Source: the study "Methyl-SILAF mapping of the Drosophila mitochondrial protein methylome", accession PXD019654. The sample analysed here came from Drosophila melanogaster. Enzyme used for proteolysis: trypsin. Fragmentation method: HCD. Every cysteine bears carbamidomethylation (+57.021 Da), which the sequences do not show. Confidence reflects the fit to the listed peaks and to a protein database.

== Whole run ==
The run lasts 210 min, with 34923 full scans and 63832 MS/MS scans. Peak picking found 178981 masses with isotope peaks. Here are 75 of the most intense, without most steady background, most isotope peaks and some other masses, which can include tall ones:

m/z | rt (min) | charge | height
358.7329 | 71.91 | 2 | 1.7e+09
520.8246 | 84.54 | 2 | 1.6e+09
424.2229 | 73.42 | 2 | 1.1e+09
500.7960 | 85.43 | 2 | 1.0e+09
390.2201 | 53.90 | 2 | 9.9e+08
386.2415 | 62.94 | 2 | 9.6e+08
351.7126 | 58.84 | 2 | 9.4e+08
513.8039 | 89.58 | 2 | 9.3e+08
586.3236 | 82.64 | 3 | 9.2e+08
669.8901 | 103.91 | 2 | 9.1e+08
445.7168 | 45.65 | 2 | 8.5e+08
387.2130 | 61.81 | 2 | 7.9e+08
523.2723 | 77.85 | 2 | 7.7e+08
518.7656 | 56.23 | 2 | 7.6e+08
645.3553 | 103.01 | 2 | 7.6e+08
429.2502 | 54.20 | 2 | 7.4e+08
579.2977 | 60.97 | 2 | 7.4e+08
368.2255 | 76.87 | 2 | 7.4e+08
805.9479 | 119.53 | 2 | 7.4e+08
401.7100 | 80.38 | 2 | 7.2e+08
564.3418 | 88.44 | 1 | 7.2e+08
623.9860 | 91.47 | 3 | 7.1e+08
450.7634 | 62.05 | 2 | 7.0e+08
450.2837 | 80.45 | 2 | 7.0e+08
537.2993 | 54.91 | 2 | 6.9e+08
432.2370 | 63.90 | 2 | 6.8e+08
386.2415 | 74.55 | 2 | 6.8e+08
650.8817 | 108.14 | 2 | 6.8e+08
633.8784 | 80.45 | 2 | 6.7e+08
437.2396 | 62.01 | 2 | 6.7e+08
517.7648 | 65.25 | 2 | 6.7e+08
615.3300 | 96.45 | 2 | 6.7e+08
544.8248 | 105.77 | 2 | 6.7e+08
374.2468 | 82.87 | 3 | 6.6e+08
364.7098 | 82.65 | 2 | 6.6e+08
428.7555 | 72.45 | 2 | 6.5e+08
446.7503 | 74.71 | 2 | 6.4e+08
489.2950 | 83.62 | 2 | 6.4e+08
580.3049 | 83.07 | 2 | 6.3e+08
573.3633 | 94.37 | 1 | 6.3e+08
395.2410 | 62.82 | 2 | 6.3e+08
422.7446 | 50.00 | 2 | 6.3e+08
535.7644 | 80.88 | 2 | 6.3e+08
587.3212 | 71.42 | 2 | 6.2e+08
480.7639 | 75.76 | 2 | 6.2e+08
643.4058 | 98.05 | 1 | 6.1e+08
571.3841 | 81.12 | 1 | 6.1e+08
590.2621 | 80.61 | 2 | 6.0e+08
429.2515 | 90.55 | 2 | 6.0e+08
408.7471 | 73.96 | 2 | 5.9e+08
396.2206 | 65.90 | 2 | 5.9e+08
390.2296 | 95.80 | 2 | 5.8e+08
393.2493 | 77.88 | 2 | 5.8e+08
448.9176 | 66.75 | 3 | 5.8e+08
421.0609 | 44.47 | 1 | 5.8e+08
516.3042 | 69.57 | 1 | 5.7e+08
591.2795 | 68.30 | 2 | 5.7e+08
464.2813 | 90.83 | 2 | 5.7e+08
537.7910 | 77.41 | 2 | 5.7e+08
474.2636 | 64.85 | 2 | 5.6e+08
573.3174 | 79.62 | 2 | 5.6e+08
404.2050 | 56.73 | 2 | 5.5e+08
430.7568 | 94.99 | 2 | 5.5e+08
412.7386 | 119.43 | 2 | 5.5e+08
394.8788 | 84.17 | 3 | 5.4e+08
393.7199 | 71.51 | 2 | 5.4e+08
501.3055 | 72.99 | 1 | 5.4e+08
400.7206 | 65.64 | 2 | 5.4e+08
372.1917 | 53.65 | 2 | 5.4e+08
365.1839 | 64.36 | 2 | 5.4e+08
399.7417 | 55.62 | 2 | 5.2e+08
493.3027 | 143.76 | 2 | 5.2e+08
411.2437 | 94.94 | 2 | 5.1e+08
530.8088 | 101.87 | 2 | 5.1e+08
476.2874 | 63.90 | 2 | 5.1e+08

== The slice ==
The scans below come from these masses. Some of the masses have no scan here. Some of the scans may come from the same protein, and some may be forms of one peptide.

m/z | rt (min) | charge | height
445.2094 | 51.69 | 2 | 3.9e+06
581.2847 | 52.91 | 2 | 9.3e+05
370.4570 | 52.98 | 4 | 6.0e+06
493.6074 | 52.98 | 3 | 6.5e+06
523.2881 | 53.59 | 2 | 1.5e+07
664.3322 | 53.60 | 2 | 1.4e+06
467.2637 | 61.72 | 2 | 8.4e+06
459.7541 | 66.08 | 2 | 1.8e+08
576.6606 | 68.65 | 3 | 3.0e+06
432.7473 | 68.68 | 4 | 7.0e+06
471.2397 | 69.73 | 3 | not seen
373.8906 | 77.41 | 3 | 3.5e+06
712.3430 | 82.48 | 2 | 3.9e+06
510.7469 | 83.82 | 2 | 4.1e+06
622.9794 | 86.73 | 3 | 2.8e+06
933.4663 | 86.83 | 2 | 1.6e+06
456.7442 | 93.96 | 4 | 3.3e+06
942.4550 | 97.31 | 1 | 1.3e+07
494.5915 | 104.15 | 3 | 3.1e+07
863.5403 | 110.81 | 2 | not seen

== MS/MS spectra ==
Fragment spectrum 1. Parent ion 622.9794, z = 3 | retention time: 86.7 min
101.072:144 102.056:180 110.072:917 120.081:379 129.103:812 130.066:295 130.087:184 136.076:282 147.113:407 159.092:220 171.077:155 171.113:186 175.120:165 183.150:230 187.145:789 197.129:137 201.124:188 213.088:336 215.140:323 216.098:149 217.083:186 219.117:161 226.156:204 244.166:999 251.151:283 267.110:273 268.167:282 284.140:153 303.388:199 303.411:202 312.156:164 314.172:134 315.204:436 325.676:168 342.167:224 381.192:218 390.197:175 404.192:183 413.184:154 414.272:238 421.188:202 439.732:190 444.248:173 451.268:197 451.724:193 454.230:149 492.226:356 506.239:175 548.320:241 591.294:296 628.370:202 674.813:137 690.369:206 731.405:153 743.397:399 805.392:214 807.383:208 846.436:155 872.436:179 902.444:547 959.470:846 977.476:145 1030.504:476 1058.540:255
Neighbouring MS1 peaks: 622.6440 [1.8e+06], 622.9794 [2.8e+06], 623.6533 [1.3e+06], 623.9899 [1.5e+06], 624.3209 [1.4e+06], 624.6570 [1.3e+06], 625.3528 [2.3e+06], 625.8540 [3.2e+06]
Labelled peaks: 147.11: y1; 244.17: y2; 315.20: y3; 444.25: y4; 628.37: y6; 743.40: y7; 872.44: y8; 959.47: y9; 1058.54: y10; 267.11: b2; 807.38: b6; 404.19: b6++; 129.10: y1-H2O; 130.09: y1-NH3; 226.16: y2-H2O; 314.17: internal ALE; 413.18: internal PWE; 102.06: immonium E; 110.07: immonium H; 159.09: immonium W
Potential peptides:
  HEKPWEVSEDALEAPK as its M+2 isotope	firm
From: Large ribosomal subunit protein uL18m (mRpL18, Q7JVK1)

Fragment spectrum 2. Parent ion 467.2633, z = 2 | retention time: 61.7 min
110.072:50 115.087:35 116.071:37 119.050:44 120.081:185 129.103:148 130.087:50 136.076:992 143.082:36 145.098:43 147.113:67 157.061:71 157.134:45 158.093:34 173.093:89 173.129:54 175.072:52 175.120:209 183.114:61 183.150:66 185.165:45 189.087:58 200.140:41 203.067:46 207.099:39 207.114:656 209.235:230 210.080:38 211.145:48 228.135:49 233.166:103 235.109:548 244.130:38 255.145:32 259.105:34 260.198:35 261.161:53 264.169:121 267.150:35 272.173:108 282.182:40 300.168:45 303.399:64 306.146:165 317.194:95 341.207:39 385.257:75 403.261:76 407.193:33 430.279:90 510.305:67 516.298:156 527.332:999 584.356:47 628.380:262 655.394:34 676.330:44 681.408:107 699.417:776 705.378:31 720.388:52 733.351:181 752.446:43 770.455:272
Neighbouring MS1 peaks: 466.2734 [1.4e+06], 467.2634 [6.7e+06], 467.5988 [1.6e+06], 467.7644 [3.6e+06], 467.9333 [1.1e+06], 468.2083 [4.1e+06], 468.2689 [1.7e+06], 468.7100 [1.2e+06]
Labelled peaks: 175.12: y1; 317.19: y3; 430.28: y4; 527.33: y5; 264.17: y5++; 628.38: y6; 699.42: y7; 770.46: y8; 235.11: b2; 306.15: b3; 407.19: b4; 158.09: y1-NH3; 300.17: y3-NH3; 510.31: y5-NH3; 681.41: y7-H2O; 341.21: y7-H2O++; 752.45: y8-H2O; 207.11: a2; 115.09: internal AA-CO; 143.08: internal AA; 145.10: internal AT-CO; 173.09: internal AT; 183.15: internal PL-CO; 211.15: internal PL; 244.13: internal AAT; 282.18: internal PLA; 136.08: immonium Y
Potential peptides:
  YAATPLAAR	firm
From: 825-Oak (825-Oak, Q8IQU7)
Another precursor seems to contribute: SDGCMLPR, 2+, precursor 468.21. Ions: 203.07: b2; 272.17: y2; 385.26: y3; 516.30: y4; 676.33: y5; 733.35: y6

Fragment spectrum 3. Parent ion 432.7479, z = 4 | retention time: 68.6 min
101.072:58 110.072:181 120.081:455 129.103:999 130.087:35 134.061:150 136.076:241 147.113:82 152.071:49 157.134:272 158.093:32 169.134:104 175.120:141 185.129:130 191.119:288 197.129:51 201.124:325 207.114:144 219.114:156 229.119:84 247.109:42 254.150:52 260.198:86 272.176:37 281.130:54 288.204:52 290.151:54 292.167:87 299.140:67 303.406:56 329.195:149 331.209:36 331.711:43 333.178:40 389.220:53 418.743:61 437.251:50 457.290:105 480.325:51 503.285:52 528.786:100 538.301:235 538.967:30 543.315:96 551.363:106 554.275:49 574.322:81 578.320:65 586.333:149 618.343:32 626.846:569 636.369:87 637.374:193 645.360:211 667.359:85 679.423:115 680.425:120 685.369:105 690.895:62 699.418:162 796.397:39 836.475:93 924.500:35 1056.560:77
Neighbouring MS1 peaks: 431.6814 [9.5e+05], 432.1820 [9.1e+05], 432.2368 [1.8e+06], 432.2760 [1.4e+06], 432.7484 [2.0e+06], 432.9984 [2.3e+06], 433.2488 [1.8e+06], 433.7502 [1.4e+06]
Labelled peaks: 175.12: y1; 329.20: y3; 457.29: y4; 586.33: y5; 699.42: y6; 836.48: y7; 418.74: y7++; 1056.56: y9; 528.79: y9++; 578.32: y10++; 626.85: y11++; 690.90: y12++; 538.97: y14+++; 185.13: b2; 158.09: y1-NH3; 157.13: a2; 254.15: internal PVG; 389.22: internal YKP; 554.28: internal PVGYH; 667.36: internal PVGYHL; 110.07: immonium H; 136.08: immonium Y
Potential peptides:
  IAYKPVGYHLEKPGR	firm
From: Large ribosomal subunit protein uL18m (mRpL18, Q7JVK1)

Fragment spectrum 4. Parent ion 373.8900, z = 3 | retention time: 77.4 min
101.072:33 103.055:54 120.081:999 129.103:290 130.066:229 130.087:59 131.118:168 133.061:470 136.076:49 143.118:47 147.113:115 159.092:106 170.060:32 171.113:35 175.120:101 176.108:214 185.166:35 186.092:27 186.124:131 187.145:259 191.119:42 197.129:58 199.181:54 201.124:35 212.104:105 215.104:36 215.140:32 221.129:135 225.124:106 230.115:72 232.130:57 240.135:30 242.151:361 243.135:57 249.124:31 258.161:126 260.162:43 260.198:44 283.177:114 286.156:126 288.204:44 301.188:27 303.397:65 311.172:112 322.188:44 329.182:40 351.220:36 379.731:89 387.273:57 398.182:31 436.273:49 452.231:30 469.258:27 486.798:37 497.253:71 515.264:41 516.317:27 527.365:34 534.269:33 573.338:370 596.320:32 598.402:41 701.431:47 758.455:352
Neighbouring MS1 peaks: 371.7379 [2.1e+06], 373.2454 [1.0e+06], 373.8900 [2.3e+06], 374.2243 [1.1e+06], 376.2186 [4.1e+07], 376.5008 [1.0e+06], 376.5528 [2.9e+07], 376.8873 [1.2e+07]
Labelled peaks: 175.12: y1; 288.20: y2; 387.27: y3; 516.32: y4; 573.34: y5; 701.43: y6; 351.22: y6++; 758.46: y7; 379.73: y7++; 436.27: y8++; 486.80: y9++; 249.12: b2; 221.13: a2; 120.08: immonium F
Potential peptides:
  FTIGKGEVIR	firm
From: Peptidyl-prolyl cis-trans isomerase Fkbp12 (Fkbp12, P48375)

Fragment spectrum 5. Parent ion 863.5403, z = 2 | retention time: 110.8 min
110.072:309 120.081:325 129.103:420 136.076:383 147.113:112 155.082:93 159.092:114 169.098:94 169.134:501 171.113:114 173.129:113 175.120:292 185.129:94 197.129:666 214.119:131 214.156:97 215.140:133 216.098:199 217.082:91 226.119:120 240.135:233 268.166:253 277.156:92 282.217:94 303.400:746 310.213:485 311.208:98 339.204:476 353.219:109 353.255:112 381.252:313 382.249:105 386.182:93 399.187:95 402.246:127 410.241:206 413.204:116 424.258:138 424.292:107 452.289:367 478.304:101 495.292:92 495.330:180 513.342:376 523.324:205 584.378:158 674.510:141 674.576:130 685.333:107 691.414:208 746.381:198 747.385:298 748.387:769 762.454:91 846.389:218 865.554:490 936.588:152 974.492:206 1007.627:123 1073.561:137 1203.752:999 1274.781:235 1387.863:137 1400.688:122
Labelled peaks: 147.11: y1; 513.34: y5; 584.38: y6; 865.55: y9; 936.59: y10; 1007.63: y11; 1203.75: y13; 1274.78: y14; 1387.86: y15; 240.14: b3; 339.20: b4; 452.29: b5; 523.32: b6; 129.10: y1-H2O; 311.21: a4; 424.29: a5; 495.33: a6; 268.17: internal APV; 310.21: internal PVI; 353.22: internal AAPL; 381.25: internal APVI; 478.30: internal PVIAP
Potential peptides:
  AAPVIAPVAAPLAAPVVAK	firm
From: 825-Oak (825-Oak, Q8IQU7)

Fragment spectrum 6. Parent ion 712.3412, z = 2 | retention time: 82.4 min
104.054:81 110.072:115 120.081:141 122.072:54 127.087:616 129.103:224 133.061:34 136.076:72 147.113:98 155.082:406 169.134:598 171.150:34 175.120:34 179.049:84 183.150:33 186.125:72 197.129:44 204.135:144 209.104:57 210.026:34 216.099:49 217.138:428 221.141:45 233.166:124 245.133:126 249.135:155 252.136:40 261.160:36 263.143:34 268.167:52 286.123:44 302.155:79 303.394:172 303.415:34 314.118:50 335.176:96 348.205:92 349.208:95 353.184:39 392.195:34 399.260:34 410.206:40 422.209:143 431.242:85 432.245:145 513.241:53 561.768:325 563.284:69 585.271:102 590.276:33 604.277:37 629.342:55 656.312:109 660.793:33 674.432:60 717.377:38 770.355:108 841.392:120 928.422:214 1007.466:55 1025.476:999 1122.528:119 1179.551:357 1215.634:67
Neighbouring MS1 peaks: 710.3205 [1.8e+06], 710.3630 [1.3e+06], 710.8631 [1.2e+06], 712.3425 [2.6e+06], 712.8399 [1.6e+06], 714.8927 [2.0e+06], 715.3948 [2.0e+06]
Labelled peaks: 147.11: y1; 204.14: y2; 335.18: y3; 422.21: y4; 585.27: y5; 656.31: y6; 770.36: y7; 841.39: y8; 928.42: y9; 1025.48: y10; 513.24: y10++; 1122.53: y11; 561.77: y11++; 1179.55: y12; 590.28: y12++; 245.13: b2; 302.16: b3; 129.10: y1-H2O; 186.13: y2-H2O; 1007.47: y10-H2O; 217.14: a2; 127.09: internal GP-CO; 155.08: internal GP; 252.14: internal GPP; 286.12: internal MGP; 353.18: internal PPSA; 604.28: internal PSANAY; 104.05: immonium M; 136.08: immonium Y
Potential peptides:
  LMGPPSANAYSMGK	firm
From: RH72958p (Dmel\CG2076, Q9VZ34)

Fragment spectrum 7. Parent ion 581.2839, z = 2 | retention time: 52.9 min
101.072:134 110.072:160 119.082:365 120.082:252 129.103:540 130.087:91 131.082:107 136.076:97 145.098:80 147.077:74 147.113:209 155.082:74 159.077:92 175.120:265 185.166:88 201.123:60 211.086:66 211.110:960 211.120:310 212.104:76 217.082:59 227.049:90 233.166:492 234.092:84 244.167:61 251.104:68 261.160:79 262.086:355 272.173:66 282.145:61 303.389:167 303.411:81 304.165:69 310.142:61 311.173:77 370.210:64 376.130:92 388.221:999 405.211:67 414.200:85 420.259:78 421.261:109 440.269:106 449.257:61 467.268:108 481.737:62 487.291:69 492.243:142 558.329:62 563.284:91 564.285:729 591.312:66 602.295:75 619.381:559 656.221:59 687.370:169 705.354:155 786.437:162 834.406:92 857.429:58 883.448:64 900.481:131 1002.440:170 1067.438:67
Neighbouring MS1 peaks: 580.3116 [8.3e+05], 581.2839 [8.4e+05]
Labelled peaks: 147.11: y1; 388.22: y4; 487.29: y5; 558.33: y6; 687.37: y7; 786.44: y8; 900.48: y9; 262.09: b2; 376.13: b3; 129.10: y1-H2O; 130.09: y1-NH3; 370.21: y4-H2O; 883.45: y9-NH3; 234.09: a2; 414.20: internal NVEA
Potential peptides:
  TCNVEAVPGSK	firm
From: Large ribosomal subunit protein uL18m (mRpL18, Q7JVK1)

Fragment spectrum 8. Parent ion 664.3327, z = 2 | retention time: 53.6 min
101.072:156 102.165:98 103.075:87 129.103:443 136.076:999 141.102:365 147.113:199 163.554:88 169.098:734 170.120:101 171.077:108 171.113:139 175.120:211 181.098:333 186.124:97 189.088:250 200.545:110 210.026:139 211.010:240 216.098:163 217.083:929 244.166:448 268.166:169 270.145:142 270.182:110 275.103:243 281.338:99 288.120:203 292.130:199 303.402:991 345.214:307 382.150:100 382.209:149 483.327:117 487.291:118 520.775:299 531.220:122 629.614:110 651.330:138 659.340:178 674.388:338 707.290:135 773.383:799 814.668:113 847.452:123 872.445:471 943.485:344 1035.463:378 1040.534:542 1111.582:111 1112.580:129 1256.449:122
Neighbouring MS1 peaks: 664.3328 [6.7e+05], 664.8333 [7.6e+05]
Labelled peaks: 147.11: y1; 244.17: y2; 345.21: y3; 487.29: y5; 659.34: y7; 773.38: y8; 872.45: y9; 943.49: y10; 1040.53: y11; 520.78: y11++; 1111.58: y12; 217.08: b2; 288.12: b3; 129.10: y1-H2O; 189.09: a2; 268.17: internal PAV; 270.15: internal ATP; 382.21: internal PAVN; 1112.58: y12 iso1
Potential peptides:
  TDAPAVNGDAATPK	firm
From: A-kinase anchor protein 200 (Akap200, Q9VLL3)

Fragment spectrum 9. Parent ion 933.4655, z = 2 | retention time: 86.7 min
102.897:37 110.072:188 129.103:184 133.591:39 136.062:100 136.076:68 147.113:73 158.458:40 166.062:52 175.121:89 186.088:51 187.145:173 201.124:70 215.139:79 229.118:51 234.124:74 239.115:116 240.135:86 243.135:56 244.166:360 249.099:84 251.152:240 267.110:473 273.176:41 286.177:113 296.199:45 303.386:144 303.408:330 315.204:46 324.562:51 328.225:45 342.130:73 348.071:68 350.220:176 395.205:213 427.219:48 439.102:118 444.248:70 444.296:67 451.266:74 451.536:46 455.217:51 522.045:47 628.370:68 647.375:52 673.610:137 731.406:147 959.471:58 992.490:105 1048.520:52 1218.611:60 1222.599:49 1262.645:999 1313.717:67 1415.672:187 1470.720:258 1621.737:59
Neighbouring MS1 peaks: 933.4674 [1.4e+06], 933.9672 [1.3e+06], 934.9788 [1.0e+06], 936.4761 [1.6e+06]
Labelled peaks: 147.11: y1; 244.17: y2; 315.20: y3; 444.25: y4; 628.37: y6; 959.47: y9; 1470.72: y13; 267.11: b2; 395.21: b3; 129.10: y1-H2O; 427.22: y4-NH3; 249.10: b2-H2O; 239.12: a2; 110.07: immonium H
Potential peptides:
  HEKPWEVSEDALEAPK as its M+1 isotope	firm
From: Large ribosomal subunit protein uL18m (mRpL18, Q7JVK1)

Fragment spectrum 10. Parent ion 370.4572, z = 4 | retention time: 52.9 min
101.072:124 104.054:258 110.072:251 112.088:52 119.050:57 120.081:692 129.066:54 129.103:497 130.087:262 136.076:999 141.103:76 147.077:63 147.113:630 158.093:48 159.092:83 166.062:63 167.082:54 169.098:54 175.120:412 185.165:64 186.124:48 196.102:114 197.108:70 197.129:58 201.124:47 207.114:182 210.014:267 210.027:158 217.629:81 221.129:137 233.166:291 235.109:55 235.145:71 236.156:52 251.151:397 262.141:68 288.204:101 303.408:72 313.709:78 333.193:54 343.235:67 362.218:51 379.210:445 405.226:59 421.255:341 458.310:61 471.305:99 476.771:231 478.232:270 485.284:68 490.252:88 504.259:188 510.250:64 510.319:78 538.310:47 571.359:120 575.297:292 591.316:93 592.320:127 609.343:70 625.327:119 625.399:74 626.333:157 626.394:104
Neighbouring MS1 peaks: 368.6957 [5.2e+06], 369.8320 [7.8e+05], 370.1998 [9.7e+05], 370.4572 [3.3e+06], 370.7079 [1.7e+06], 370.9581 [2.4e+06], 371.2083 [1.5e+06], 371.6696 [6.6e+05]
Labelled peaks: 175.12: y1; 186.12: y3++; 313.71: y5++; 421.26: y7++; 485.28: y8++; 251.15: b2; 379.21: b3; 510.25: b4; 158.09: y1-NH3; 510.32: y4-NH3; 362.22: y6-NH3++; 476.77: y8-NH3++; 101.07: immonium Q; 104.05: immonium M; 110.07: immonium H; 112.09: immonium R-NH3
Potential peptides:
  LHQMQTNVRPVR	firm
From: Transmembrane protein 192 (B5RJF0)

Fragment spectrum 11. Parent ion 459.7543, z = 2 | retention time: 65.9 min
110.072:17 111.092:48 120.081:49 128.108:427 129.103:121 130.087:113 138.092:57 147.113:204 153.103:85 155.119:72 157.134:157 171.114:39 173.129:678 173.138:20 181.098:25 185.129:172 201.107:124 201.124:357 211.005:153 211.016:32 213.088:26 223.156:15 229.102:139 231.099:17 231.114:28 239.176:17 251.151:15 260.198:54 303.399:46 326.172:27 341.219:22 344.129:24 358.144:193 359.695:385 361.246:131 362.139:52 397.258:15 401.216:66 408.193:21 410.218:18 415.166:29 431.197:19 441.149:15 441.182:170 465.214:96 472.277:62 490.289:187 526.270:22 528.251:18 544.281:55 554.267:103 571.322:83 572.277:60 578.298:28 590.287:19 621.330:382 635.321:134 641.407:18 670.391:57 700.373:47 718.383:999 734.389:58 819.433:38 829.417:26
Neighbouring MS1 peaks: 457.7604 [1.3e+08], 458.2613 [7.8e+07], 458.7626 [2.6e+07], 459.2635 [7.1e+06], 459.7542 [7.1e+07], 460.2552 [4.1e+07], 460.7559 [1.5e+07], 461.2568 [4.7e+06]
Labelled peaks: 147.11: y1; 361.25: y3; 490.29: y4; 718.38: y6; 359.70: y6++; 201.12: b2; 129.10: y1-H2O; 130.09: y1-NH3; 472.28: y4-H2O; 700.37: y6-H2O; 173.13: a2; 201.11: internal MP-CO; 229.10: internal MP; 358.14: internal MPE
Potential peptides:
  TVMPEITK	speculative
  TVPMEITK	speculative
Two adjacent residues could be the other way round.
From: FI23145p1 (CG13991-RA, V5P011), if the peptide is right

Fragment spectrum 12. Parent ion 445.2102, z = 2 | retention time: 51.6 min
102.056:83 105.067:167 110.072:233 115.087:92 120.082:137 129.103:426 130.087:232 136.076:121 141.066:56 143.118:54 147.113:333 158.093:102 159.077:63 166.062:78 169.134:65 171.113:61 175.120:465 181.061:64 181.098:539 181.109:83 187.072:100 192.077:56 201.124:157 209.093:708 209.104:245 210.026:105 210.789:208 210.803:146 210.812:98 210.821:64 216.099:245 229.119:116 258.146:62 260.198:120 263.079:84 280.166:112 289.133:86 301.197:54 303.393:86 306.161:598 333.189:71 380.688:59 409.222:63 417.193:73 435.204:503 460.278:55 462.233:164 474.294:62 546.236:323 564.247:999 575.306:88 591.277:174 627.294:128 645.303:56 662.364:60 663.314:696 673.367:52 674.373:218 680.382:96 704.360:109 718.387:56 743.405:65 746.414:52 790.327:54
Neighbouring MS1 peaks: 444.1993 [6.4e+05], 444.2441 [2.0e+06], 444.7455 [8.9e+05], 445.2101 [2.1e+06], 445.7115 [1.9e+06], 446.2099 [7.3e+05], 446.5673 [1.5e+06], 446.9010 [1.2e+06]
Labelled peaks: 175.12: y1; 306.16: y2; 435.20: y3; 564.25: y4; 663.31: y5; 380.69: y6++; 158.09: y1-NH3; 289.13: y2-NH3; 417.19: y3-H2O; 546.24: y4-H2O; 645.30: y5-H2O; 209.09: b2-H2O; 102.06: a1; 201.12: internal VE-CO; 229.12: internal VE
Potential peptides:
  EPVEEMR	firm
From: RH72958p (Dmel\CG2076, Q9VZ34)

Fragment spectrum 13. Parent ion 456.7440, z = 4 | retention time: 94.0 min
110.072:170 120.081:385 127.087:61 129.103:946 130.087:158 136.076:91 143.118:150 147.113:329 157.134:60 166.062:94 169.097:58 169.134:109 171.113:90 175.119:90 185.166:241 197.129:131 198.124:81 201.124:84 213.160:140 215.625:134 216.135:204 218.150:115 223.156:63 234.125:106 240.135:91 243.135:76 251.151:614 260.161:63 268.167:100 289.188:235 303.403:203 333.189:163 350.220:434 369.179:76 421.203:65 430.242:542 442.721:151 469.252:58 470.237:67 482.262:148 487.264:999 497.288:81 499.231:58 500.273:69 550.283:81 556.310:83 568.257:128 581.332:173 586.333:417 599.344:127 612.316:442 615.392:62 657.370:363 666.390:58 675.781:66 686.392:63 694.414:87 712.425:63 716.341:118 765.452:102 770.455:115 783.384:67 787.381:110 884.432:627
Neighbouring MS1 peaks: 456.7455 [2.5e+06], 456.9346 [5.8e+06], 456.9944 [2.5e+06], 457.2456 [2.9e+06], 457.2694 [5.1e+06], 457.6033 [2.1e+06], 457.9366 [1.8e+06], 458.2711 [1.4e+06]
Labelled peaks: -
Potential peptides: no peptide assigned

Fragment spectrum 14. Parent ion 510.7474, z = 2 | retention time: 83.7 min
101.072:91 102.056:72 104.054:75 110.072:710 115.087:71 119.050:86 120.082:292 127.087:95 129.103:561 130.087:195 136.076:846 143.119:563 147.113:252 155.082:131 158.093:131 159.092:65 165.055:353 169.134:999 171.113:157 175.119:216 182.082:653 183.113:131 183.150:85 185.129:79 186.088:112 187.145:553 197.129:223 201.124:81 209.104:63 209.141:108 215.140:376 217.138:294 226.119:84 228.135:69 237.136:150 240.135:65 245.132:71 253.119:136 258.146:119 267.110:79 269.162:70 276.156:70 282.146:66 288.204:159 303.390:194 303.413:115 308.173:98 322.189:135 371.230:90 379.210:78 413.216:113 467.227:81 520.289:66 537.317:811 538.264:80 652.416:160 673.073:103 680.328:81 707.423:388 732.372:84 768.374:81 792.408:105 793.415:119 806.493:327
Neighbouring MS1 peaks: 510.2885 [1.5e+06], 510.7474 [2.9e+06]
Labelled peaks: 182.08: y1; 253.12: y2; 245.13: b2; 768.37: b8; 217.14: a2; 104.05: immonium M; 136.08: immonium Y
Potential peptides:
  LMGPPSANAY	tentative
From: RH72958p (Dmel\CG2076, Q9VZ34), if the peptide is right

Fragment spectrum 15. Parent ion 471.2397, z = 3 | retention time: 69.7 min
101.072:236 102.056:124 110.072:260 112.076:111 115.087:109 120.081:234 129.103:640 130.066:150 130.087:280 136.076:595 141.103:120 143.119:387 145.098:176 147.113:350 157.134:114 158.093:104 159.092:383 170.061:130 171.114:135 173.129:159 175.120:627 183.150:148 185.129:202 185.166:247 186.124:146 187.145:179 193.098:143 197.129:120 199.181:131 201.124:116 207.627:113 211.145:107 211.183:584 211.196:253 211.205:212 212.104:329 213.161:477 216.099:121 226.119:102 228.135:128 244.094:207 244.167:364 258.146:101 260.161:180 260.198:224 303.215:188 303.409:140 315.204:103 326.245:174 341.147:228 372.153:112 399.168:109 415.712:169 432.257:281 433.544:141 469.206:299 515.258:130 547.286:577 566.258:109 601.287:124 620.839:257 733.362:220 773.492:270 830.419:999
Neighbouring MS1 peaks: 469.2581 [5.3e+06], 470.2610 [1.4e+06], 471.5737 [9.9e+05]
Labelled peaks: 175.12: y1; 303.22: y2; 432.26: y3; 547.29: y4; 733.36: y5; 830.42: y6; 415.71: y6++; 601.29: y9++; 433.54: y10+++; 211.15: b2; 158.09: y1-NH3; 207.63: y3-H2O++; 183.15: a2; 341.15: internal PNE; 372.15: internal NEQ; 399.17: internal PWD; 469.21: internal PNEQ; 566.26: internal PNEQP; 101.07: immonium Q; 102.06: immonium E; 159.09: immonium W
Potential peptides:
  LPNEQPWDEKR	firm
From: Large ribosomal subunit protein uL18m (mRpL18, Q7JVK1)

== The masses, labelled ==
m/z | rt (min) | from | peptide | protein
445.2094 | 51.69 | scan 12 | EPVEEMR | RH72958p (Q9VZ34)
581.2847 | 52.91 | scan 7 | TCNVEAVPGSK | mRpL18
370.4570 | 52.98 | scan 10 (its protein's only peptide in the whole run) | LHQMQTNVRPVR | Transmembrane protein 192 (B5RJF0) (rests on one peptide)
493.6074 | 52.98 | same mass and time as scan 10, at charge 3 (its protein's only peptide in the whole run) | LHQMQTNVRPVR | Transmembrane protein 192 (B5RJF0) (rests on one peptide)
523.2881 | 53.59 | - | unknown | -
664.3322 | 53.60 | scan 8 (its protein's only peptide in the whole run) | TDAPAVNGDAATPK | Akap200 (rests on one peptide)
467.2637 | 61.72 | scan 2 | YAATPLAAR | 825-Oak
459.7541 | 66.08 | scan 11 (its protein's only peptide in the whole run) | TVMPEITK (only a guess) | FI23145p1 (V5P011), if the peptide is right (rests on one peptide)
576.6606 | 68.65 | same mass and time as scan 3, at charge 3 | IAYKPVGYHLEKPGR | mRpL18
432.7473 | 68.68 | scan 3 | IAYKPVGYHLEKPGR | mRpL18
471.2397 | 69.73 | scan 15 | LPNEQPWDEKR | mRpL18
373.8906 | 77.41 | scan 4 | FTIGKGEVIR | Fkbp12
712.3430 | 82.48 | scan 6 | LMGPPSANAYSMGK | RH72958p (Q9VZ34)
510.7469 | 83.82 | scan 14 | LMGPPSANAY (only a guess) | RH72958p (Q9VZ34), if the peptide is right
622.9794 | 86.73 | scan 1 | HEKPWEVSEDALEAPK as its M+2 isotope | mRpL18
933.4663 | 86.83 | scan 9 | HEKPWEVSEDALEAPK as its M+1 isotope | mRpL18
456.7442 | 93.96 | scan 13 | unknown | -
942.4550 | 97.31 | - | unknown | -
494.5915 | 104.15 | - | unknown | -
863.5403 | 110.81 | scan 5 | AAPVIAPVAAPLAAPVVAK | 825-Oak

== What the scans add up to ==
- Scans 1, 3, 7, 9 and 15: 4 peptides of Large ribosomal subunit protein uL18m (mRpL18, Q7JVK1). These scans cover residues 43-57, 127-137 and 158-184 of its 186 residues.
- Scans 2 and 5: 2 peptides of 825-Oak (825-Oak, Q8IQU7). These scans cover residues 65-83 and 97-105 of its 129 residues.
- Scans 6 and 12: 2 peptides of RH72958p (Dmel\CG2076, Q9VZ34). These scans cover residues 52-58 and 66-79 of its 341 residues. Scan 14 may belong here too.